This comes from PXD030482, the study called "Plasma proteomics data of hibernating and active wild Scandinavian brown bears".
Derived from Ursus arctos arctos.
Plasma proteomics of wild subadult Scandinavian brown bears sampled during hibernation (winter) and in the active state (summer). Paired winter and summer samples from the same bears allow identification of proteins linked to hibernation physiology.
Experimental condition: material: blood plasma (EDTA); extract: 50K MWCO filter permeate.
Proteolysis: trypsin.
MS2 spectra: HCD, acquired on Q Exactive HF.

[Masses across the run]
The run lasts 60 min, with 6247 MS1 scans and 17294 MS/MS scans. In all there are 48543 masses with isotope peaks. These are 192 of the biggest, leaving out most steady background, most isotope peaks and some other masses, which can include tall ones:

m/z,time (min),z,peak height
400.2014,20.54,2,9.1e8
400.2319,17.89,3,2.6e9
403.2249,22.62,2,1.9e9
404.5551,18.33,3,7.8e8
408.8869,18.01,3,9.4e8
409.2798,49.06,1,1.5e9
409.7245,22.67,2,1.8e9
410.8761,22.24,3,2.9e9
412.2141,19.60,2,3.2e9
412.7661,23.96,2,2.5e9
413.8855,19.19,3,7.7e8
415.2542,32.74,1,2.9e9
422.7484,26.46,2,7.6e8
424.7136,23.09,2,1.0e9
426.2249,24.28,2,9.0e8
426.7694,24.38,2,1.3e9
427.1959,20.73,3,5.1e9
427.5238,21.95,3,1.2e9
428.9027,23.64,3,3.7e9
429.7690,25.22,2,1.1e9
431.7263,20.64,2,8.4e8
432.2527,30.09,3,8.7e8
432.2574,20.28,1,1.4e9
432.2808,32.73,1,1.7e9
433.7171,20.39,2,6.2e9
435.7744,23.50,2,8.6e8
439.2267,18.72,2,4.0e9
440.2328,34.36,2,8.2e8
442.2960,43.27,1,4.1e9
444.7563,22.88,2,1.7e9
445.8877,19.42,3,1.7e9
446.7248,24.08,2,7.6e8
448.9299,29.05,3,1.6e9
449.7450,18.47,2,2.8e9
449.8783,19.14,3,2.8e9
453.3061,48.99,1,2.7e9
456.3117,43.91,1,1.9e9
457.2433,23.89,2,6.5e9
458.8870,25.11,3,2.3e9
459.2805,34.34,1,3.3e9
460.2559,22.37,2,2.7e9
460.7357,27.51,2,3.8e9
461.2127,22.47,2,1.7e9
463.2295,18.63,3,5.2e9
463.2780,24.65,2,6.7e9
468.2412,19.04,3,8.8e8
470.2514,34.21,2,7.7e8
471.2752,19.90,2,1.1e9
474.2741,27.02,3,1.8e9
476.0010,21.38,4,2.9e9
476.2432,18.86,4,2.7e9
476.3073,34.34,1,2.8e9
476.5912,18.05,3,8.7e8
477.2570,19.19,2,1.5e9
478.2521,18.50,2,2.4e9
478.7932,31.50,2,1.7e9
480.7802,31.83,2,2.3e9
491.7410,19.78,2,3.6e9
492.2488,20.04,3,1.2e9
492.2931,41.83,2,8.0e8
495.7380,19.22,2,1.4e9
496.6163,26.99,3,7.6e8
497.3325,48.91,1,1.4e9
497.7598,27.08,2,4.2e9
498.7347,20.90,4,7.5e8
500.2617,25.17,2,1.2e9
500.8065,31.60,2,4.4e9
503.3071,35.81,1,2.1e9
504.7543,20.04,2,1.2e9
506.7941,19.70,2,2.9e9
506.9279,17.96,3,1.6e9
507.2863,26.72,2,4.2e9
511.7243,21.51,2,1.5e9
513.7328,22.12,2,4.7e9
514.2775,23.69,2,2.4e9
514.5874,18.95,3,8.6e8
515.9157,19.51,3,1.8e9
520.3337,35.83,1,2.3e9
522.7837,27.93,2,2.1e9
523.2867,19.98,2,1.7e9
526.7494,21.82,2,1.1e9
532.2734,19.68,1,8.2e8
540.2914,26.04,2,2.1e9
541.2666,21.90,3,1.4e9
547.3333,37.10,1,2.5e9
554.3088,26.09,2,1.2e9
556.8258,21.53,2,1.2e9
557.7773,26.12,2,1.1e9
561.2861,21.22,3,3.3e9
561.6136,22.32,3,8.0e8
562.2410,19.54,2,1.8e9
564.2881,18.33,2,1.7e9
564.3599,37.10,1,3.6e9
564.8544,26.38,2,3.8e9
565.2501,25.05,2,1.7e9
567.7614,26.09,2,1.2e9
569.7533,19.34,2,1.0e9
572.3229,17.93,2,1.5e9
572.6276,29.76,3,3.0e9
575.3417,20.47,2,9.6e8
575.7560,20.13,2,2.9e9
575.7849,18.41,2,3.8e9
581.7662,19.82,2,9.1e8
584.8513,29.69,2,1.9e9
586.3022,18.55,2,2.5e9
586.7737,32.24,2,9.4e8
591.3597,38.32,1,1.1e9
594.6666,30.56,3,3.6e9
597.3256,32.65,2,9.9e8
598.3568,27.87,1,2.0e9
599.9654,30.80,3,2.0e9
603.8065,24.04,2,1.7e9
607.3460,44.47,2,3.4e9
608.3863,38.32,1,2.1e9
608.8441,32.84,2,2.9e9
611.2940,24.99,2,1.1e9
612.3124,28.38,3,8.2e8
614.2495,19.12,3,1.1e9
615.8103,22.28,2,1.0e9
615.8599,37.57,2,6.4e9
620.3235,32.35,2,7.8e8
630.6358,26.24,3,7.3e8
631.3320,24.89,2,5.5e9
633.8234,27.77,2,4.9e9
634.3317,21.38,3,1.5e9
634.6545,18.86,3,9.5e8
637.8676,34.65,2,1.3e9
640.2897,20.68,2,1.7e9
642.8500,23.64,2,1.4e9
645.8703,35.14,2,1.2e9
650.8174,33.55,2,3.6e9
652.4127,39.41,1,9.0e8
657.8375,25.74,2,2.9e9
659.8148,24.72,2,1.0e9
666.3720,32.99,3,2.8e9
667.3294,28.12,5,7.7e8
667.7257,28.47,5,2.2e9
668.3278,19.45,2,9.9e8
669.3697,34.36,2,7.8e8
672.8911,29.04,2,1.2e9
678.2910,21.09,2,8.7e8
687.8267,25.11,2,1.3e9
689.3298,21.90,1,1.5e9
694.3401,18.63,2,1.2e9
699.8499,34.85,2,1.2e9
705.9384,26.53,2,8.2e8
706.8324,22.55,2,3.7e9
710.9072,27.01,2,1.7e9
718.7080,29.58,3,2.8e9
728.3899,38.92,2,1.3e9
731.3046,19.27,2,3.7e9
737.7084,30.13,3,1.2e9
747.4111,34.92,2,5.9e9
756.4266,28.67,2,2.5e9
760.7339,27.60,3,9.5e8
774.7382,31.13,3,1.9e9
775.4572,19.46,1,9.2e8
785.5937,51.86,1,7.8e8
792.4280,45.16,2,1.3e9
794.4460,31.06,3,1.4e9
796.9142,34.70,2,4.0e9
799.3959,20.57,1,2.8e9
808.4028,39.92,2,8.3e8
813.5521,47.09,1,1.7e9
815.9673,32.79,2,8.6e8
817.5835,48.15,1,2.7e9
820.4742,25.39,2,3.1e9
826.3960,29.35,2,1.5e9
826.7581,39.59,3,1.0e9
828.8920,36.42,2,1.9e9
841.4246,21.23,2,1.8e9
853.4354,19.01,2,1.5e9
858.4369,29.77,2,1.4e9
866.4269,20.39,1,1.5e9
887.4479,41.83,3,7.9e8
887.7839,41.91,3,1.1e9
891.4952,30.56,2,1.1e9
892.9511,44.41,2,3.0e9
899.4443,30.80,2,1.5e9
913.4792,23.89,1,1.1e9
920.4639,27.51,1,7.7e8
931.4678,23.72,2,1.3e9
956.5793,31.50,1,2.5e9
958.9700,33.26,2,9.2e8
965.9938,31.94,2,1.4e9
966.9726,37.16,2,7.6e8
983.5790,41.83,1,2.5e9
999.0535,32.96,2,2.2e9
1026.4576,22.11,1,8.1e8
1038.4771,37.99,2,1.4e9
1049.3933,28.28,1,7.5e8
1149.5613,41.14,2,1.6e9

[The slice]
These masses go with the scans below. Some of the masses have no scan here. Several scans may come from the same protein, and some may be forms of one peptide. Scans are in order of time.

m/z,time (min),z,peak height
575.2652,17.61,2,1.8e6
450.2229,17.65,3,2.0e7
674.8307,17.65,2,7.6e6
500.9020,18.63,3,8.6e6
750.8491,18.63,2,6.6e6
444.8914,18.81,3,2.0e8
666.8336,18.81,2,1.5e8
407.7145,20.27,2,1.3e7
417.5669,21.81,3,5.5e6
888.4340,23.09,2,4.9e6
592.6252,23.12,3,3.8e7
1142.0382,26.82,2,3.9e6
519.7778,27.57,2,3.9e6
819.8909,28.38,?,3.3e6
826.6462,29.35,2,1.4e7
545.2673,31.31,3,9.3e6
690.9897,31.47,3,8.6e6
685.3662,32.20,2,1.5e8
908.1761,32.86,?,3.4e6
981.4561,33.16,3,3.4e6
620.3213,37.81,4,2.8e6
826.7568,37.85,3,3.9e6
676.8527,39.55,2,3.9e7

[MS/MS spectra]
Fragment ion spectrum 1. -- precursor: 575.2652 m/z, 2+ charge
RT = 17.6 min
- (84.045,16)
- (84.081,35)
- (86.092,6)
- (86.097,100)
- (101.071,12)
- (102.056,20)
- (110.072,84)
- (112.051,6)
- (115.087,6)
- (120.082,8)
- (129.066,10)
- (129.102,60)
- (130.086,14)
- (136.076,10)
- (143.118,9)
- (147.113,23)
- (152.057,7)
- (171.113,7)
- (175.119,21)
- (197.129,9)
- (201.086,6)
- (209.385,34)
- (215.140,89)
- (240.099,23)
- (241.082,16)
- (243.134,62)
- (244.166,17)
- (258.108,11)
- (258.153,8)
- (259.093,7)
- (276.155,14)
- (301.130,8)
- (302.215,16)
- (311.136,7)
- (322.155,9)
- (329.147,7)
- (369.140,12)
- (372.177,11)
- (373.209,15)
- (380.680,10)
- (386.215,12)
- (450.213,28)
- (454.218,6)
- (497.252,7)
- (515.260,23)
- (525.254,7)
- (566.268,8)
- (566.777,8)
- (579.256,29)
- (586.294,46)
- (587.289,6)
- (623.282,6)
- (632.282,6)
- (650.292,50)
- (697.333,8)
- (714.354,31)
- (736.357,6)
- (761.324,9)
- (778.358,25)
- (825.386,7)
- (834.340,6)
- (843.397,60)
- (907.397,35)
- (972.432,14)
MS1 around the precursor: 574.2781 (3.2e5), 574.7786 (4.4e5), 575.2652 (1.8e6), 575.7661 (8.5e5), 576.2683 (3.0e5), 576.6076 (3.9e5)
Call: LEEQAEQM(+15.99)R - very strong
Protein: Apolipoprotein E (APOE, A0A384BKM2, Ursus maritimus)
Matched peaks:
* 86.10 = immonium L/I
* 215.14 = a2
* 243.13 = b2
* 843.40 = y7-CH4SO
* 650.29 = y5
* 586.29 = y5-CH4SO
* 907.40 = y7
* 714.35 = y6-CH4SO
* 579.26 = y4
* 450.21 = y3
* 778.36 = y6
* 515.26 = y4-CH4SO
* 175.12 = y1
* 102.06 = immonium E
* 84.05 = immonium E-H2O
* 386.22 = y3-CH4SO
* 101.07 = immonium Q
* 372.18 = b3
* 322.16 = y2
* 761.32 = y6-NH3
* 311.14 = internal-EQA-H2O
* 329.15 = internal-EQA
* 632.28 = y5-H2O

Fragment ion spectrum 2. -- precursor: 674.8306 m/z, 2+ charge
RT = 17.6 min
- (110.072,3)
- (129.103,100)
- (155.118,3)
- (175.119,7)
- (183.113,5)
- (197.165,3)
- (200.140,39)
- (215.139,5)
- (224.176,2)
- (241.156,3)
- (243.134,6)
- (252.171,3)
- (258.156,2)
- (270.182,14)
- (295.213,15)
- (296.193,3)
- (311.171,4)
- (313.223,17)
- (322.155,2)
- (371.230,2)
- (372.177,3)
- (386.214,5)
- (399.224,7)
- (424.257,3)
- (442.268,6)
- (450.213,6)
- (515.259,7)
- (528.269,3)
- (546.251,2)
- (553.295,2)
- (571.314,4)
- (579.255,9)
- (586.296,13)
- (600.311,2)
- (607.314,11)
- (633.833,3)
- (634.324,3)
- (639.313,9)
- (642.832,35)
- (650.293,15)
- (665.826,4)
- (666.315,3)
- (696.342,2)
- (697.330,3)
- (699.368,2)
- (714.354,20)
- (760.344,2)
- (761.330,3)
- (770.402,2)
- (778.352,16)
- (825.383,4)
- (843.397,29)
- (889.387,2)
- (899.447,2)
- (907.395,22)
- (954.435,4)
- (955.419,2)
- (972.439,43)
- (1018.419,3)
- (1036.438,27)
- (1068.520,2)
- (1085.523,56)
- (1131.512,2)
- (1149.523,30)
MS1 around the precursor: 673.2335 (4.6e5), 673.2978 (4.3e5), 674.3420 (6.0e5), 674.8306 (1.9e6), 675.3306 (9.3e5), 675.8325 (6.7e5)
Against scan 1, the neutral mass is about 199.13 Da heavier. Recurring here: scan 1's y1, y2, y3, y4, y5, y6 and y7. Shifted by that mass: that scan's b2 to 442.27 (b4 here), b3 to 571.31 (b5 here).
Call: AKLEEQAEQM(+15.99)R - very strong
Protein: Apolipoprotein E (APOE, A0A384BKM2, Ursus maritimus)
Matched peaks:
* 1085.52 = y9-CH4SO
* 972.44 = y8-CH4SO
* 200.14 = b2
* 642.83 = precursor-CH4SO++
* 1149.52 = y9
* 843.40 = y7-CH4SO
* 1036.44 = y8
* 907.40 = y7
* 714.35 = y6-CH4SO
* 313.22 = b3
* 778.35 = y6
* 295.21 = b3-H2O
* 650.29 = y5
* 586.30 = y5-CH4SO
* 607.31 = y10-CH4SO++
* 639.31 = y10++
* 579.26 = y4
* 515.26 = y4-CH4SO
* 175.12 = y1
* 450.21 = y3
* 442.27 = b4
* 386.21 = y3-CH4SO
* 183.11 = b2-NH3
* 571.31 = b5
* 665.83 = precursor-H2O++
* 372.18 = internal-LEE
* 424.26 = b4-H2O
* 666.32 = precursor-NH3++
* 761.33 = y6-NH3
* 1018.42 = y8-H2O
* 371.23 = internal-KLE
* 699.37 = b6
* 770.40 = b7
* 322.16 = y2
* 258.16 = y2-CH4SO
* 760.34 = y6-H2O
* 889.39 = y7-H2O
* 553.30 = b5-H2O
* 899.45 = b8
* 1131.51 = y9-H2O

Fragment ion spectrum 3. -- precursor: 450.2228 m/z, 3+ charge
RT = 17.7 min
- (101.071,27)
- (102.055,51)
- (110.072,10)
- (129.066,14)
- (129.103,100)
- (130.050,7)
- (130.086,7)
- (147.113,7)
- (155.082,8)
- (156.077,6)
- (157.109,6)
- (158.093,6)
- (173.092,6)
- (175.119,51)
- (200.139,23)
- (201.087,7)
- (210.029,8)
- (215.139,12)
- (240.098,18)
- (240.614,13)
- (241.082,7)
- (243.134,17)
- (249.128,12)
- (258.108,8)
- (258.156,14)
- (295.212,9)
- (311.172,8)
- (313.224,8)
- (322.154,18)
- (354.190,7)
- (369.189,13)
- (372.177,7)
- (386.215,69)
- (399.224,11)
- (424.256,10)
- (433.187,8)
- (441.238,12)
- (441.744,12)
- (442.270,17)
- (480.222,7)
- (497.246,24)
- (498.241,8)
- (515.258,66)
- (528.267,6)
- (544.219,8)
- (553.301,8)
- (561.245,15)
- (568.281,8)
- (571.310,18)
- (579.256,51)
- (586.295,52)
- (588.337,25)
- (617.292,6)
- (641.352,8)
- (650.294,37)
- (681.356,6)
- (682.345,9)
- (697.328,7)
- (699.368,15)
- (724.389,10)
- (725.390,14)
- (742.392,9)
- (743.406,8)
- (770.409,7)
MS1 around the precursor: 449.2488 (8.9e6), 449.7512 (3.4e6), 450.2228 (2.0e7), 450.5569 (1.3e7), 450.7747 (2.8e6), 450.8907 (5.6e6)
Same neutral mass as scan 2, in a different charge state and at about the same time. Shared peaks include scan 2's b4, b5, b6, b7, y1, y2, y4 and y5.
Call: AKLEEQAEQM(+15.99)R - very strong
Protein: Apolipoprotein E (APOE, A0A384BKM2, Ursus maritimus)
Matched peaks:
* 386.22 = y3-CH4SO
* 515.26 = y4-CH4SO
* 586.30 = y5-CH4SO
* 175.12 = y1
* 579.26 = y4
* 102.06 = immonium E
* 650.29 = y5
* 101.07 = immonium Q
* 200.14 = b2
* 571.31 = b5
* 322.15 = y2
* 442.27 = b4
* 561.25 = y4-H2O
* 699.37 = b6
* 258.16 = y2-CH4SO
* 424.26 = b4-H2O
* 295.21 = b3-H2O
* 682.35 = b6-NH3
* 553.30 = b5-H2O
* 433.19 = y3-NH3
* 313.22 = b3
* 372.18 = internal-LEE
* 770.41 = b7
* 158.09 = y1-NH3
* 157.11 = y1-H2O
* 681.36 = b6-H2O

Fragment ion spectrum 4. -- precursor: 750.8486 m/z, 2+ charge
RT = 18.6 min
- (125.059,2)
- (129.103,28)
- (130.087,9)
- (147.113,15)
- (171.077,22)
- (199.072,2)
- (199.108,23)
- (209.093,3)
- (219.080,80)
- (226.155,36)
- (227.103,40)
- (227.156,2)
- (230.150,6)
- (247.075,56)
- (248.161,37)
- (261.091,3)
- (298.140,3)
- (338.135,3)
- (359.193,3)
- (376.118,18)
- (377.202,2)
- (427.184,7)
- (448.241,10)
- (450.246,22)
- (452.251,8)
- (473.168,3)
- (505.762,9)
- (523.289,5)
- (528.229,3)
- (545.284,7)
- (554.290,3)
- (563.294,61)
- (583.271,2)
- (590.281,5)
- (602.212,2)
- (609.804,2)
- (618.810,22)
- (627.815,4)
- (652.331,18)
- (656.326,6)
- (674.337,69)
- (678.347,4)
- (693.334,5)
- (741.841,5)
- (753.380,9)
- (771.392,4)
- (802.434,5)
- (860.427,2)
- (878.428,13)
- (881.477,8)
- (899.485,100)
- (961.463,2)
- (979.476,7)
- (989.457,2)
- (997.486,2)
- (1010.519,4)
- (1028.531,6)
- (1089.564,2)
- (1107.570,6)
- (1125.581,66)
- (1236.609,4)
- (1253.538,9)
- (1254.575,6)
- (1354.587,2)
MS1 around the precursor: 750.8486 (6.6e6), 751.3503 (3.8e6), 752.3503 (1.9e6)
Call: DMEPEPKPEAETK - very strong
Protein: Apolipoprotein E (APOE, A0A384BKM2, Ursus maritimus)
Matched peaks:
* 899.49 = y8
* 219.08 = a2
* 674.34 = y6
* 1125.58 = y10
* 563.29 = y10++
* 247.08 = b2
* 227.10 = internal-EP
* 248.16 = y2
* 226.16 = internal-PK
* 129.10 = y1-H2O
* 199.11 = internal-EP-CO
* 450.25 = y8++
* 618.81 = y11-H2O++
* 376.12 = b3
* 652.33 = internal-PKPEAE
* 147.11 = y1
* 448.24 = y4
* 130.09 = y1-NH3
* 1253.54 = b11
* 505.76 = y9-H2O++
* 881.48 = y8-H2O
* 452.25 = internal-PEPK
* 427.18 = internal-PEAE
* 230.15 = y2-H2O
* 656.33 = y6-H2O
* 1107.57 = y10-H2O
* 1028.53 = y9
* 802.43 = y7
* 523.29 = internal-PKPEA
* 693.33 = y12++
* 741.84 = precursor-H2O++
* 1010.52 = y9-H2O
* 678.35 = internal-PEPKPE
* 627.82 = y11++
* 1236.61 = y11-H2O
* 261.09 = internal-ME
* 359.19 = y3-H2O
* 528.23 = internal-PEAET
* 554.29 = y10-H2O++
* 209.09 = internal-EP-H2O
* 473.17 = b4
* 298.14 = internal-PEA
* 1354.59 = b12
* 377.20 = y3
* 227.16 = internal-PK isotope
* 602.21 = b5

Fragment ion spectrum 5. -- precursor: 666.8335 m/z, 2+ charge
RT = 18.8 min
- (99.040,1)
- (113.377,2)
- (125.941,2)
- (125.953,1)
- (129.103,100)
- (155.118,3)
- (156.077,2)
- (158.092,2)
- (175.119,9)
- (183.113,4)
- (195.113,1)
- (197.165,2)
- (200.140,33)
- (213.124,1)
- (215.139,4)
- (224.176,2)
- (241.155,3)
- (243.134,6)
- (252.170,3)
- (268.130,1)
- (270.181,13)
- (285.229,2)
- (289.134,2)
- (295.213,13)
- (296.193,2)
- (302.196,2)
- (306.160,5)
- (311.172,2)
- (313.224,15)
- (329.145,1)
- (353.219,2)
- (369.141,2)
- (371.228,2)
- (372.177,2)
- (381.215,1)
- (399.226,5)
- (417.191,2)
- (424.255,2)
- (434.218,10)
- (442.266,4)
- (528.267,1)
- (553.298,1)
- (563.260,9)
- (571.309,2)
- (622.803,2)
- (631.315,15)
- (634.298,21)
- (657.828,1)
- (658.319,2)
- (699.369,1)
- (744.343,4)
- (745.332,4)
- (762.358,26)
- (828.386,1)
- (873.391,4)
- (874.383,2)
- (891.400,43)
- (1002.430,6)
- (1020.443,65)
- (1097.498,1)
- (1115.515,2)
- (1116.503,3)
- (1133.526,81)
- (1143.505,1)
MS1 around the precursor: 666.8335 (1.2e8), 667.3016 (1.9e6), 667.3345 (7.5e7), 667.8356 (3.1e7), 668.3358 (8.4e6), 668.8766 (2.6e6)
Compared with scan 3, this peptide measures about 15.99 Da lighter. The peaks in common include that scan's b2, b3, b4, b5, b6 and y1. Shifted by that mass: that scan's y2 to 306.16, y4 to 563.26, y5 to 634.30.
Call: AKLEEQAEQMR - very strong
Protein: Apolipoprotein E (APOE, A0A384BKM2, Ursus maritimus)
Matched peaks:
* 1133.53 = y9
* 1020.44 = y8
* 891.40 = y7
* 200.14 = b2
* 762.36 = y6
* 634.30 = y5
* 631.32 = y10++
* 313.22 = b3
* 295.21 = b3-H2O
* 434.22 = y3
* 563.26 = y4
* 175.12 = y1
* 243.13 = internal-LE
* 1002.43 = y8-H2O
* 306.16 = y2
* 873.39 = y7-H2O
* 745.33 = y6-NH3
* 215.14 = internal-LE-CO
* 442.27 = b4
* 744.34 = y6-H2O
* 183.11 = b2-NH3
* 1116.50 = y9-NH3
* 372.18 = internal-LEE
* 658.32 = precursor-NH3++
* 571.31 = b5
* 424.26 = b4-H2O
* 1115.52 = y9-H2O
* 289.13 = y2-NH3
* 417.19 = y3-NH3
* 622.80 = y10-NH3++
* 353.22 = internal-KLE-H2O
* 158.09 = y1-NH3
* 285.23 = a3
* 371.23 = internal-KLE
* 657.83 = precursor-H2O++
* 553.30 = b5-H2O
* 699.37 = b6
* 329.15 = internal-EQA

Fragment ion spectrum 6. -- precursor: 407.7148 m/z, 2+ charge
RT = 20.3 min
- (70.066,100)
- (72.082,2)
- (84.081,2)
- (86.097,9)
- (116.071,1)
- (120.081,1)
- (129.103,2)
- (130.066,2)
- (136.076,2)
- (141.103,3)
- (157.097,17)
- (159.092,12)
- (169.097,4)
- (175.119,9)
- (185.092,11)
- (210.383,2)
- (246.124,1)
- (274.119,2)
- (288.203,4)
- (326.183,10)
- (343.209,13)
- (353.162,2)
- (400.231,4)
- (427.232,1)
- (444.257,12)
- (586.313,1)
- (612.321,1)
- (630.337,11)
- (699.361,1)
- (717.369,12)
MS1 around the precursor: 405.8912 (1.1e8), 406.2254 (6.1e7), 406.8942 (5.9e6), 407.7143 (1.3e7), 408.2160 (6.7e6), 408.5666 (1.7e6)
Call: PSWTPAR - very strong
Protein: Ig-like domain-containing protein (A0A452R730, Ursus americanus)
Matched peaks:
* 70.07 = immonium P
* 157.10 = a2
* 343.21 = y3
* 717.37 = y6
* 159.09 = immonium W
* 444.26 = y4
* 630.34 = y5
* 185.09 = b2
* 326.18 = y3-NH3
* 175.12 = y1
* 169.10 = internal-PA
* 141.10 = internal-PA-CO
* 353.16 = b3-H2O
* 274.12 = internal-SW
* 699.36 = y6-H2O
* 427.23 = y4-NH3
* 246.12 = internal-SW-CO
* 612.32 = y5-H2O

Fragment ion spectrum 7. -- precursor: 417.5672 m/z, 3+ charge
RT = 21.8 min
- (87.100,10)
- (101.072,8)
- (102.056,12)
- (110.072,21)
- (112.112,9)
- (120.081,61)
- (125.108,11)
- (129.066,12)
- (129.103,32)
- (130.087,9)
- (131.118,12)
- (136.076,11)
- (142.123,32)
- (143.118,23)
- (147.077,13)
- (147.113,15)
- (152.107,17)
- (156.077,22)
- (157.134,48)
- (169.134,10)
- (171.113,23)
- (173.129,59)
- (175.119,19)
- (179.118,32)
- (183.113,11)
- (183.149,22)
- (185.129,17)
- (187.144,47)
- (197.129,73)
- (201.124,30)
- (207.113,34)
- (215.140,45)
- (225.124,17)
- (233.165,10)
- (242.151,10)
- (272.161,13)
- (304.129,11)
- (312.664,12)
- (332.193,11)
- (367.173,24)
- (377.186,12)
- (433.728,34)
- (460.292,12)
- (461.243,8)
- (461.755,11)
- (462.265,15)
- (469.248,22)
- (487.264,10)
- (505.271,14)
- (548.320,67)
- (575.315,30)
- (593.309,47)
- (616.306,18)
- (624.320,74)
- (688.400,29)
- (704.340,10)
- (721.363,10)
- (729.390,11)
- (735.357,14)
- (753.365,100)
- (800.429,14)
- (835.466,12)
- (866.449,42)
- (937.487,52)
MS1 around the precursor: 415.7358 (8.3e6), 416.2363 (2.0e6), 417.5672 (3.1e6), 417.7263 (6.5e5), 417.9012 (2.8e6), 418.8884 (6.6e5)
Call: LTVAIETRPGGH - very strong
Protein: Carboxypeptidase N subunit 2 (CPN2, A0A8M1F2X0, Ursus maritimus)
Matched peaks:
* 753.37 = y7
* 624.32 = y6
* 197.13 = b2-H2O
* 173.13 = internal-TV-CO
* 937.49 = y9
* 157.13 = internal-AI-CO
* 187.14 = a2
* 215.14 = b2
* 866.45 = y8
* 433.73 = y8++
* 201.12 = internal-TV
* 367.17 = y4
* 143.12 = internal-VA-CO
* 171.11 = internal-VA
* 156.08 = y1
* 469.25 = y9++
* 110.07 = immonium H
* 185.13 = internal-AI
* 735.36 = y7-H2O
* 272.16 = internal-TVA
* 102.06 = immonium E
* 377.19 = y7++
* 312.66 = y6++
* 183.11 = internal-TV-H2O
Further peaks fit a co-eluting peptide: ELSSFIDKGQK (3+, m/z 417.89): y1 147.11, y3 332.19, y4 460.29, y5 575.32, y6 688.40, y7 835.47

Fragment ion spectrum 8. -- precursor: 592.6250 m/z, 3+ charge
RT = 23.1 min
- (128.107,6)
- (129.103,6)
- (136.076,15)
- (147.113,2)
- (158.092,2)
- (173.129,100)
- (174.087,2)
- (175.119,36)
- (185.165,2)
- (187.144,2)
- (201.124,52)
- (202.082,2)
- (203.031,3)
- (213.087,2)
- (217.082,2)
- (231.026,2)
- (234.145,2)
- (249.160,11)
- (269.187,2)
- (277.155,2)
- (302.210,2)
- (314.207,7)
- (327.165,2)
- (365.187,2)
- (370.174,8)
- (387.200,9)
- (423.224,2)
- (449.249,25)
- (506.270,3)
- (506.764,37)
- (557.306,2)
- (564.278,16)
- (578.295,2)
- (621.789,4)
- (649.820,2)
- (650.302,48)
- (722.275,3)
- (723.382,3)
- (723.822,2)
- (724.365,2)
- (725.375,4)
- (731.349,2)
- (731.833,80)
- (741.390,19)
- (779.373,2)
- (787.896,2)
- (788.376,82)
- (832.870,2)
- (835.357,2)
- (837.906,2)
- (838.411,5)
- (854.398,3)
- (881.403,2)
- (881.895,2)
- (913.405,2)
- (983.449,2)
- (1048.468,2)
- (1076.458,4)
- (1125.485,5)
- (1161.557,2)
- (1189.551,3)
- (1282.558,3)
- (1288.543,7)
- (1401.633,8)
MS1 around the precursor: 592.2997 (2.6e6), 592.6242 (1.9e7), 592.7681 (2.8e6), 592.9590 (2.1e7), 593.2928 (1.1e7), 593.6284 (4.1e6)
Call: TVIYGDN(+0.98)DRPSGIPDR - very strong
Protein: Ig-like domain-containing protein (A0A452TR62, Ursus maritimus)
Matched peaks:
* 173.13 = a2
* 788.38 = y14++
* 731.83 = y13++
* 201.12 = b2
* 650.30 = y12++
* 506.76 = y9++
* 175.12 = y1
* 449.25 = y8++
* 741.39 = y7
* 564.28 = y10++
* 136.08 = immonium Y
* 249.16 = internal-IY-CO
* 387.20 = y3
* 370.17 = y3-NH3
* 314.21 = b3
* 621.79 = y11++
* 1282.56 = y12-NH3
* 723.38 = y7-H2O
* 779.37 = y14-H2O++
* 277.16 = internal-IY
* 557.31 = y5
* 158.09 = y1-NH3
* 213.09 = internal-PD
* 837.91 = y15++
* 724.37 = y7-NH3

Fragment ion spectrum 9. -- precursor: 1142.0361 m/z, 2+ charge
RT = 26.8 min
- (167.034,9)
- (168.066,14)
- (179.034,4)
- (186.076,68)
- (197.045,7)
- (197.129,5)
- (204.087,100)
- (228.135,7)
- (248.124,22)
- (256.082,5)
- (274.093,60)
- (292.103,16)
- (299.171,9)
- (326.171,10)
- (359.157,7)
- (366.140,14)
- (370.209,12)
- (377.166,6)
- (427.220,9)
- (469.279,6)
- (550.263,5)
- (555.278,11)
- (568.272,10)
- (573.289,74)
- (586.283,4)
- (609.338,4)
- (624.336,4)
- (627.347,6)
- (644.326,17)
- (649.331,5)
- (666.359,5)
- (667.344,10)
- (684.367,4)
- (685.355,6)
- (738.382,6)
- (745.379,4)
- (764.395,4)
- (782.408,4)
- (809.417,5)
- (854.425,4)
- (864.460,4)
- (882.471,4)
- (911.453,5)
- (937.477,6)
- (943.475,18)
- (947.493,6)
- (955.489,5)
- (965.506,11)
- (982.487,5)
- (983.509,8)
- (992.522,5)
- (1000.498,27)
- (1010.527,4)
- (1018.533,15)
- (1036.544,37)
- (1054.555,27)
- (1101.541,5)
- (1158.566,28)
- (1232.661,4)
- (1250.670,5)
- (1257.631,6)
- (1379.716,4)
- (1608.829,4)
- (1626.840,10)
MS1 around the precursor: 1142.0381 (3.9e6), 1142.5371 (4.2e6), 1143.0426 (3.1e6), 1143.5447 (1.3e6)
Call: VQAAVGTGPTTAPVETQ plus O-linked sugar of composition HexNAc1Hex1NeuAc1 (+656.228 Da), site not determined - strong
Protein: Apolipoprotein E (APOE, A0A384BKM2, Ursus maritimus)
Matched peaks:
* 204.09 = oxonium HexNAc
* 573.29 = y5
* 186.08 = oxonium HexNAc-H2O
* 274.09 = oxonium NeuAc-H2O
* 1036.54 = b12-H2O
* 1158.57 = y12
* 1054.56 = b12
* 1000.50 = y10
* 248.12 = y2
* 943.48 = y9
* 644.33 = y6
* 292.10 = oxonium NeuAc
* 168.07 = oxonium HexNAc-2H2O
* 366.14 = oxonium HexHexNAc
* 370.21 = b4
* 965.51 = b11-H2O
* 555.28 = y5-H2O
* 326.17 = internal-PVE
* 1626.84 = Y0
* 667.34 = b8-NH3
* 427.22 = internal-PVET
* 299.17 = b3
* 983.51 = b11
* 228.14 = b2
* 359.16 = y3-H2O
* 1257.63 = y13
* 469.28 = b5
* 627.35 = b7
* 377.17 = y3
* 666.36 = b8-H2O
* 1101.54 = y11
* 197.13 = internal-PV
* 982.49 = y10-H2O
* 1250.67 = b14
* 609.34 = b7-H2O
* 684.37 = b8
* 1232.66 = b14-H2O
* 882.47 = b10
* 864.46 = b10-H2O
* 1379.72 = b15
* 764.40 = b9-NH3
* 745.38 = y7

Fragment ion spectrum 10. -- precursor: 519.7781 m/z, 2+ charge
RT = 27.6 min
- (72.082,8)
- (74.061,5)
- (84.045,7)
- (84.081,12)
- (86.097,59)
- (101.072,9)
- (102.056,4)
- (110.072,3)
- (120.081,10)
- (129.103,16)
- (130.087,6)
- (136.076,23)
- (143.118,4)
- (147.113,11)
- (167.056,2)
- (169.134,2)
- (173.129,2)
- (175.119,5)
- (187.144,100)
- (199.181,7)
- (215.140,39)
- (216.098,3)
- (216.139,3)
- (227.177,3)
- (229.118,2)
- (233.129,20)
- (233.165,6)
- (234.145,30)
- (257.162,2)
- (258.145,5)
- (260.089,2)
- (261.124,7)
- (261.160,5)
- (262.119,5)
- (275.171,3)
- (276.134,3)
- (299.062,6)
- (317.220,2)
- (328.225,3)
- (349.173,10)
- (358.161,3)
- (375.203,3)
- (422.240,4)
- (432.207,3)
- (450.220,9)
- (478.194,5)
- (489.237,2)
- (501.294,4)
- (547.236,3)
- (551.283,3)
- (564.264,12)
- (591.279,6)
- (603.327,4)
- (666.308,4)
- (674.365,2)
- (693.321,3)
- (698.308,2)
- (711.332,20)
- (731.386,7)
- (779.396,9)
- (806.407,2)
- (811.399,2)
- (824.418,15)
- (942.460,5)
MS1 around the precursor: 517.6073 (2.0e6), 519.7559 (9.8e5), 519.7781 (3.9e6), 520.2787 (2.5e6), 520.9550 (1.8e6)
Call: TLIFNTN(+0.98)SK - very strong
Protein: Ig-like domain-containing protein (A0A452R730, Ursus americanus)
Matched peaks:
* 187.14 = a2
* 86.10 = immonium L/I
* 215.14 = b2
* 234.15 = y2
* 711.33 = y6
* 129.10 = y1-H2O
* 824.42 = y7
* 84.08 = immonium K-NH3
* 564.26 = y5
* 147.11 = y1
* 349.17 = y3
* 120.08 = immonium F
* 450.22 = y4
* 199.18 = internal-LI-CO
* 130.09 = y1-NH3
* 233.17 = internal-IF-CO
* 262.12 = internal-FN
* 74.06 = a1
* 261.16 = internal-IF
* 478.19 = internal-FNTN(+0.98)
* 216.10 = internal-NT
* 227.18 = internal-LI
* 547.24 = y5-NH3
* 375.20 = internal-IFN
* 432.21 = y4-H2O
* 693.32 = y6-H2O
* 328.23 = b3
* 806.41 = y7-H2O

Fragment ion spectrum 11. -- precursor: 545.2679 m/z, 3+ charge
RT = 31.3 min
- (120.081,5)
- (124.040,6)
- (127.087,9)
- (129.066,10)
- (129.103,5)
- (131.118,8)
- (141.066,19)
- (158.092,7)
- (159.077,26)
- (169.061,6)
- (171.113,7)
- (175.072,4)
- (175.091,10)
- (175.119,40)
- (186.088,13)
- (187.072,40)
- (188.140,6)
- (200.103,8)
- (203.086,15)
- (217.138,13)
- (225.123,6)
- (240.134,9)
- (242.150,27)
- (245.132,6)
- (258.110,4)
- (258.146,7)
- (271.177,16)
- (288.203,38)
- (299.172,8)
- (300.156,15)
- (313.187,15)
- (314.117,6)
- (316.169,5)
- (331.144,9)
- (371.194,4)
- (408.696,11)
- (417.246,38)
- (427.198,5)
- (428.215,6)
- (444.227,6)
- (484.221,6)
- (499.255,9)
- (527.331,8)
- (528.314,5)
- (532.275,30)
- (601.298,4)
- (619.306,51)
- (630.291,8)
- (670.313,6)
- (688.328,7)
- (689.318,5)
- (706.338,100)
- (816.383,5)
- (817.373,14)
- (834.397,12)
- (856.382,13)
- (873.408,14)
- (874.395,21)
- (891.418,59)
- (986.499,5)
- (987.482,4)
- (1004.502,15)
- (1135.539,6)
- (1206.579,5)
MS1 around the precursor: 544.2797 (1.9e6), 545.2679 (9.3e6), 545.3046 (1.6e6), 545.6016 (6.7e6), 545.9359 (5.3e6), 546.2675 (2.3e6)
Call: GELQAMLGQSSDELR - very strong
Protein: Apolipoprotein E (APOE, A0A384BKM2, Ursus maritimus)
Matched peaks:
* 706.34 = y6
* 891.42 = y8
* 619.31 = y5
* 187.07 = b2
* 175.12 = y1
* 288.20 = y2
* 417.25 = y3
* 532.28 = y4
* 242.15 = internal-LQ
* 159.08 = a2
* 874.40 = y8-NH3
* 271.18 = y2-NH3
* 1004.50 = y9
* 313.19 = internal-LQA
* 203.09 = internal-AM
* 300.16 = b3
* 817.37 = y7-NH3
* 873.41 = y8-H2O
* 186.09 = internal-GQ
* 217.14 = internal-ML-CO
* 834.40 = y7
* 408.70 = y7-H2O++
* 175.09 = internal-AM-CO
* 331.14 = internal-QAM
* 499.26 = b5
* 200.10 = internal-QA
* 299.17 = internal-LGQ
* 630.29 = b6
* 158.09 = y1-NH3
* 171.11 = internal-LG
* 688.33 = y6-H2O
* 169.06 = b2-H2O
* 1135.54 = y10
* 245.13 = internal-ML
* 444.23 = internal-LQAM
* 428.22 = b4
* 816.38 = y7-H2O
* 689.32 = y6-NH3
* 1206.58 = y11
* 986.50 = y9-H2O
* 316.17 = internal-AML
* 175.07 = internal-SS
* 987.48 = y9-NH3
* 371.19 = internal-ELQ
* 601.30 = y5-H2O

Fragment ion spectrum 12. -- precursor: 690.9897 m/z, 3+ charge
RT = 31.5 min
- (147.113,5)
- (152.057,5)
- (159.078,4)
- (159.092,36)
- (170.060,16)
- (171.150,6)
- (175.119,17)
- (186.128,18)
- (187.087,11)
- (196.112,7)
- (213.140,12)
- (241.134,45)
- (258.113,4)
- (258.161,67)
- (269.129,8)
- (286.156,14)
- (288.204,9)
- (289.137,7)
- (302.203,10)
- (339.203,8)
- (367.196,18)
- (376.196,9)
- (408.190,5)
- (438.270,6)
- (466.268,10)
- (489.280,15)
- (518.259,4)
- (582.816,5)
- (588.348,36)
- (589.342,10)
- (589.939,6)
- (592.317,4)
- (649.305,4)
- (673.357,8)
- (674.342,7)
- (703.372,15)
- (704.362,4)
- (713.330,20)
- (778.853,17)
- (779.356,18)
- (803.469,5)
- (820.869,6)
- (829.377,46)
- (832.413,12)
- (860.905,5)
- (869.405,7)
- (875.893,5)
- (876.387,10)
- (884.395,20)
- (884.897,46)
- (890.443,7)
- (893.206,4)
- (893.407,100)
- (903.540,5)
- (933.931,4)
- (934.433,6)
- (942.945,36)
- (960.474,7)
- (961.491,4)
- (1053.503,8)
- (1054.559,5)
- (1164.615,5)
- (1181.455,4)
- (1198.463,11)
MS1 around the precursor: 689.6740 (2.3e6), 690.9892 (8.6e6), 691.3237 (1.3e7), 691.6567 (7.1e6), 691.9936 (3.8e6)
Call: WVQTMSEQVQEDVLSNR + a sodium ion in place of a proton (+21.982 Da) (site open) - strong
Protein: Apolipoprotein E (APOE, A0A384BKM2, Ursus maritimus)
Matched peaks:
* 893.41 = y15++
* 258.16 = a2
* 884.90 = y15-NH3++
* 829.38 = y14++
* 942.95 = y16++
* 588.35 = y5
* 159.09 = immonium W
* 884.40 = y15-H2O++
* 713.33 = y12++
* 779.36 = y13++ isotope
* 175.12 = y1
* 778.85 = y13++
* 489.28 = y4
* 703.37 = y6
* 286.16 = b2
* 832.41 = y7
* 376.20 = y3
* 960.47 = y8
* 820.87 = y14-NH3++
* 934.43 = y16-NH3++
* 933.93 = y16-H2O++

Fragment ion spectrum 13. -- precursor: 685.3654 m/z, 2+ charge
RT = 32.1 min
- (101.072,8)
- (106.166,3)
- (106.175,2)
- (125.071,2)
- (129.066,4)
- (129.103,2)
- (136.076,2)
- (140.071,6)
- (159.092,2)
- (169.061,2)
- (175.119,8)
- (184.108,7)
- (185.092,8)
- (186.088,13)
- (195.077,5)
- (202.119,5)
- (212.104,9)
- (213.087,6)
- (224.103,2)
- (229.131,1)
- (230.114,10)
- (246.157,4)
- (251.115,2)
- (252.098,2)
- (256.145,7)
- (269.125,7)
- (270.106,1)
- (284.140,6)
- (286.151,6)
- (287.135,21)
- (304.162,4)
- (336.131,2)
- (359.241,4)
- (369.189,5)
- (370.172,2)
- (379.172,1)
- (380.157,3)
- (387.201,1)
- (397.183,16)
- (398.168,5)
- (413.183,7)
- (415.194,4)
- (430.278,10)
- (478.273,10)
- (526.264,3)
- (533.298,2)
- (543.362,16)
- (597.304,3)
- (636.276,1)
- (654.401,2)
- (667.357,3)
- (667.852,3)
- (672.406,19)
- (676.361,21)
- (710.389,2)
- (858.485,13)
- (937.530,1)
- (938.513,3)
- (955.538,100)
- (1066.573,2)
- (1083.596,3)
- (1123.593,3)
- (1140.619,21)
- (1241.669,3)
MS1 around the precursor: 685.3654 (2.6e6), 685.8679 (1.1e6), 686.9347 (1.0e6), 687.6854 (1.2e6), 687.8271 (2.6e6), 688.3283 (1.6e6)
Call: QTGQPWELALAR - very strong
Protein: Apolipoprotein E (APOE, A0A384BKM2, Ursus maritimus)
Matched peaks:
* 955.54 = y8
* 676.36 = precursor-H2O++
* 1140.62 = y10
* 287.14 = b3
* 672.41 = y6
* 543.36 = y5
* 397.18 = b4-H2O
* 858.49 = y7
* 186.09 = internal-GQ
* 430.28 = y4
* 478.27 = y8++
* 230.11 = b2
* 212.10 = b2-H2O
* 175.12 = y1
* 101.07 = a1
* 269.13 = b3-H2O
* 413.18 = internal-PWE
* 256.15 = internal-PW-CO
* 284.14 = internal-PW
* 213.09 = b2-NH3
* 398.17 = b4-NH3
* 202.12 = a2
* 359.24 = y3
* 246.16 = y2
* 415.19 = b4
* 1241.67 = y11
* 597.30 = internal-PWELA
* 1123.59 = y10-NH3
* 938.51 = y8-NH3
* 1083.60 = y9
* 526.26 = internal-PWEL
* 533.30 = y9-H2O++
* 710.39 = internal-PWELAL
* 1066.57 = y9-NH3
* 159.09 = immonium W
* 654.40 = y6-H2O
* 229.13 = y2-NH3
* 270.11 = b3-NH3
* 387.20 = a4
* 937.53 = y8-H2O

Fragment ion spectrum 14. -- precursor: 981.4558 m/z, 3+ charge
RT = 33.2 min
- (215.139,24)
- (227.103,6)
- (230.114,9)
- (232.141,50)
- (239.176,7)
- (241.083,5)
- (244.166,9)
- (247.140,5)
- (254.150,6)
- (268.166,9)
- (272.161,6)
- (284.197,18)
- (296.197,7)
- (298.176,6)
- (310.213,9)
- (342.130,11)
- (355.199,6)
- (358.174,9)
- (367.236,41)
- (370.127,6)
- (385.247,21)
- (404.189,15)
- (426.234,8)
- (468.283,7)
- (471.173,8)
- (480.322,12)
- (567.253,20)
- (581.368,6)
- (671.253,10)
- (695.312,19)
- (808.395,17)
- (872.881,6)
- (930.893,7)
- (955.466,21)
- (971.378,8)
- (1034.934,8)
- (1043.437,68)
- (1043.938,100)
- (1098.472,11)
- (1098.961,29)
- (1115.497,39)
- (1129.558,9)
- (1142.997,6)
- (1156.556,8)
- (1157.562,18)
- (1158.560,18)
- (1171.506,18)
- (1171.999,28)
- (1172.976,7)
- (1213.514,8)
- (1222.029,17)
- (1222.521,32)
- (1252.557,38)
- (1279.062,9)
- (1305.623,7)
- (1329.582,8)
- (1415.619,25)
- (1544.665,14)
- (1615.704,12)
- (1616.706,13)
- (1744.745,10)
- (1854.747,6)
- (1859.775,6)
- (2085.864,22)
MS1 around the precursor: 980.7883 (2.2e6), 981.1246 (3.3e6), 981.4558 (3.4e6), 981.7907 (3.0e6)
Call: AVLTLTGAQPEDEAEYHC(+57.02)FLQYGDGR picked at isotope +2 - strong / AVLTLTGAQ(+0.98)PEDEAEYHC(+57.02)FLQYGDGR picked at isotope +1 - very weak
Protein: Ig-like domain-containing protein (A0A452R730, Ursus americanus)
Matched peaks for the leading candidate:
* 1043.94 = y17++ isotope
* 1043.44 = y17++
* 232.14 = y2
* 367.24 = b4-H2O
* 1115.50 = y9
* 1252.56 = y10
* 1222.52 = y21++ isotope
* 1098.96 = y18-NH3++
* 1172.00 = y20++ isotope
* 1415.62 = y11
* 215.14 = internal-LT
* 2085.86 = y17
* 385.25 = b4
* 955.47 = y8
* 567.25 = y5
* 695.31 = y6
* 284.20 = b3
* 1171.51 = y20++
* 808.40 = y7
* 1222.03 = y21++
* 404.19 = y4
* 1544.67 = y12
* 1616.71 = y13 isotope
* 1615.70 = y13
* 480.32 = b5-H2O
* 1098.47 = y9-NH3
* 342.13 = internal-PED
* 671.25 = internal-PEDEAE
* 1744.75 = y14
* 230.11 = internal-TGA
* 358.17 = internal-TGAQ
* 471.17 = internal-PEDE
* 1034.93 = y17-NH3++
* 1213.51 = y21-NH3++
* 872.88 = y14++
* 581.37 = b6-H2O
* 1859.78 = y15
* 227.10 = internal-PE
* 254.15 = internal-LTG-H2O
* 272.16 = internal-LTG

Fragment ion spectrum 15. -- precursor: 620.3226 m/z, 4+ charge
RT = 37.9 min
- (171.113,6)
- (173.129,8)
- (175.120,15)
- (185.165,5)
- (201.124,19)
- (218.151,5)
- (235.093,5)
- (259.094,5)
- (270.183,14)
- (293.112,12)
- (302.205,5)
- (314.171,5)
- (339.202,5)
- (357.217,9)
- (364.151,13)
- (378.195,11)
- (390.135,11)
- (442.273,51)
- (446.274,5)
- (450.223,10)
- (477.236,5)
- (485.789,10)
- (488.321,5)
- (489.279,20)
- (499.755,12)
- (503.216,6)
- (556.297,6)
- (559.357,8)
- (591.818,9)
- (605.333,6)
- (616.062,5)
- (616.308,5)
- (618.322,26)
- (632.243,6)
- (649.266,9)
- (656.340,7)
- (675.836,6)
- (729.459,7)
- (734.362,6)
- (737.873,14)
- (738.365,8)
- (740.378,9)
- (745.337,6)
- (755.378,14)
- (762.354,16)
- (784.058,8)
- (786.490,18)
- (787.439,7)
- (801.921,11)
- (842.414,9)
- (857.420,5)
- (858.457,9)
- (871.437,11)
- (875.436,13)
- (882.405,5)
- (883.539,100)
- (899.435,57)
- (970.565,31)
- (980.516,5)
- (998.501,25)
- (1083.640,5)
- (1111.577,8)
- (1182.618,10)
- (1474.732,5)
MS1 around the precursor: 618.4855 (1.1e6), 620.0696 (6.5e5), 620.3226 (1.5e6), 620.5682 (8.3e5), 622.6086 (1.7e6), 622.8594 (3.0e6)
Call: KMMEEIIKYEALVGSHESNIR picked at isotope +1 - strong
Protein: Fibrinogen gamma chain (FGG, A0A452RFM3, Ursus americanus)
Matched peaks:
* 899.44 = y8
* 618.32 = y5
* 998.50 = y9
* 489.28 = y4
* 762.35 = b6
* 175.12 = y1
* 737.87 = y13++
* 270.18 = internal-LVG
* 755.38 = y6
* 364.15 = internal-YEA
* 875.44 = b7
* 499.76 = y9++
* 293.11 = internal-YE
* 378.20 = y6++
* 390.14 = internal-MEE
* 801.92 = y14++
* 450.22 = y8++
* 1182.62 = y11
* 740.38 = b12++
* 858.46 = y15++
* 591.82 = y11++
* 357.22 = internal-LVGS
* 842.41 = y7
* 649.27 = b5
* 738.37 = y6-NH3
* 1111.58 = y10
* 656.34 = y12++
* 503.22 = internal-MEEI
* 556.30 = y10++
* 632.24 = b5-NH3
* 734.36 = a6
* 745.34 = b6-NH3
* 259.09 = internal-EE
* 1474.73 = y13
* 882.41 = y8-NH3
* 857.42 = b7-H2O
* 477.24 = internal-YEAL
* 314.17 = internal-EAL

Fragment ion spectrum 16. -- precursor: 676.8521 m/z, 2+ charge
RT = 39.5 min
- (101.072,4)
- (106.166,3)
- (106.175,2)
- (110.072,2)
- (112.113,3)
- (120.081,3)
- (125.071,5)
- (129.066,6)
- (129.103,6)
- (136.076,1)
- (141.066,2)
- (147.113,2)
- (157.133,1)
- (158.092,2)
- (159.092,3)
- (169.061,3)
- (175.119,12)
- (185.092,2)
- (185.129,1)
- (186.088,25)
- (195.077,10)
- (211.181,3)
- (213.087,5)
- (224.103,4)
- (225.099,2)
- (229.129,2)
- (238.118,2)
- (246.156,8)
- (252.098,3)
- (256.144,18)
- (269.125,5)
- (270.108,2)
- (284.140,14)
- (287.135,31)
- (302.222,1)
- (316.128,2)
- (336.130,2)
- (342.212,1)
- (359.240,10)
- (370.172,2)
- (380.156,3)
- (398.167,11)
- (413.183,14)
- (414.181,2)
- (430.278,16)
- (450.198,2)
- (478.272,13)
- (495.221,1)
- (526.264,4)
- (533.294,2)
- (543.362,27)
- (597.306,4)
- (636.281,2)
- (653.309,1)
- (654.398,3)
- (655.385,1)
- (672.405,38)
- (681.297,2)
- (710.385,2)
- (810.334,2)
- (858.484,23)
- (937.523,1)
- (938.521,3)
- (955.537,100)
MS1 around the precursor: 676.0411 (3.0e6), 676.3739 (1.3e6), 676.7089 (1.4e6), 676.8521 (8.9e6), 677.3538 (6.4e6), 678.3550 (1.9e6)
Relative to scan 13, the neutral mass is about 17.03 Da lighter. The peaks in common include that scan's y2, y3, y4, y5, y6, y7, y8 and y8++. Moved by the same mass: scan 13's b2 to 213.09, b3 to 270.11, b4 to 398.17.
Call: (-17.03)-QTGQPWELALAR - very strong
Protein: Apolipoprotein E (APOE, A0A384BKM2, Ursus maritimus)
Matched peaks:
* 955.54 = y8
* 672.41 = y6
* 287.14 = internal-TGQ
* 543.36 = y5
* 186.09 = internal-GQ
* 858.48 = y7
* 256.14 = internal-PW-CO
* 430.28 = y4
* 284.14 = internal-PW
* 413.18 = internal-PWE
* 478.27 = y8++
* 175.12 = y1
* 398.17 = b4
* 195.08 = b2-H2O
* 359.24 = y3
* 246.16 = y2
* 213.09 = b2
* 269.13 = internal-TGQ-H2O
* 526.26 = internal-PWEL
* 101.07 = immonium Q
* 597.31 = internal-PWELA
* 252.10 = b3-H2O
* 380.16 = b4-H2O
* 654.40 = y6-H2O
* 159.09 = immonium W
* 185.09 = a2
* 370.17 = a4
* 681.30 = b6
* 710.39 = internal-PWELAL
* 533.29 = y9-H2O++
* 270.11 = b3
* 158.09 = y1-NH3
* 316.13 = internal-WE
* 229.13 = y2-NH3
* 495.22 = b5
* 157.13 = internal-LA-CO
* 937.52 = y8-H2O
* 653.31 = a6
* 342.21 = y3-NH3
* 185.13 = internal-LA

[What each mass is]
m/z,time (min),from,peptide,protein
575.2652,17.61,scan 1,LEEQAEQM(+15.99)R,APOE
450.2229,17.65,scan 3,AKLEEQAEQM(+15.99)R,APOE
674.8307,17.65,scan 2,AKLEEQAEQM(+15.99)R,APOE
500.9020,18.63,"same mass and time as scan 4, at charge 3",DMEPEPKPEAETK,APOE
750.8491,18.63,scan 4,DMEPEPKPEAETK,APOE
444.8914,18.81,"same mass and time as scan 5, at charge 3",AKLEEQAEQMR,APOE
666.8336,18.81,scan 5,AKLEEQAEQMR,APOE
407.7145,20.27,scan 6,PSWTPAR,Ig-like domain-containing protein (A0A452R730)
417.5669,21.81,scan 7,LTVAIETRPGGH,CPN2
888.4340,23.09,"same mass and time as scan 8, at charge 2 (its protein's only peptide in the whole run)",TVIYGDN(+0.98)DRPSGIPDR,Ig-like domain-containing protein (A0A452TR62) (rests on one peptide)
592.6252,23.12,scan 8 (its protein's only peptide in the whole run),TVIYGDN(+0.98)DRPSGIPDR,Ig-like domain-containing protein (A0A452TR62) (rests on one peptide)
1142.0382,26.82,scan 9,VQAAVGTGPTTAPVETQ with O-linked sugar of composition HexNAc1Hex1NeuAc1 (+656.228 Da) (unlocalised),APOE
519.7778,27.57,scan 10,TLIFNTN(+0.98)SK,Ig-like domain-containing protein (A0A452R730)
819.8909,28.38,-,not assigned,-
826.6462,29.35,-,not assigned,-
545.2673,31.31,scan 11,GELQAMLGQSSDELR,APOE
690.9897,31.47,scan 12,"WVQTMSEQVQEDVLSNR and a sodium ion in place of a proton (+21.982 Da), position not fixed by the fragments",APOE
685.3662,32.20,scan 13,QTGQPWELALAR,APOE
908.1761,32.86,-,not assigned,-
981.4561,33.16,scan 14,AVLTLTGAQPEDEAEYHC(+57.02)FLQYGDGR picked at isotope +2,Ig-like domain-containing protein (A0A452R730)
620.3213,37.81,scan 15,KMMEEIIKYEALVGSHESNIR picked at isotope +1,FGG
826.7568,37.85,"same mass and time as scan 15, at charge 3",KMMEEIIKYEALVGSHESNIR picked at isotope +1,FGG
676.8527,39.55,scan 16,(-17.03)-QTGQPWELALAR,APOE

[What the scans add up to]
- Scans 1, 2, 3, 4, 5, 9, 11, 12, 13 and 16: 7 peptides of Apolipoprotein E (APOE, A0A384BKM2, Ursus maritimus). These scans cover residues 19-31, 45-56, 63-79, 144-158, 265-275 and 307-323 of its 323 residues.
- Scans 6, 10 and 14: 3 peptides of Ig-like domain-containing protein (A0A452R730, Ursus americanus). These scans cover residues 48-63 and 73-98 of its 104 residues.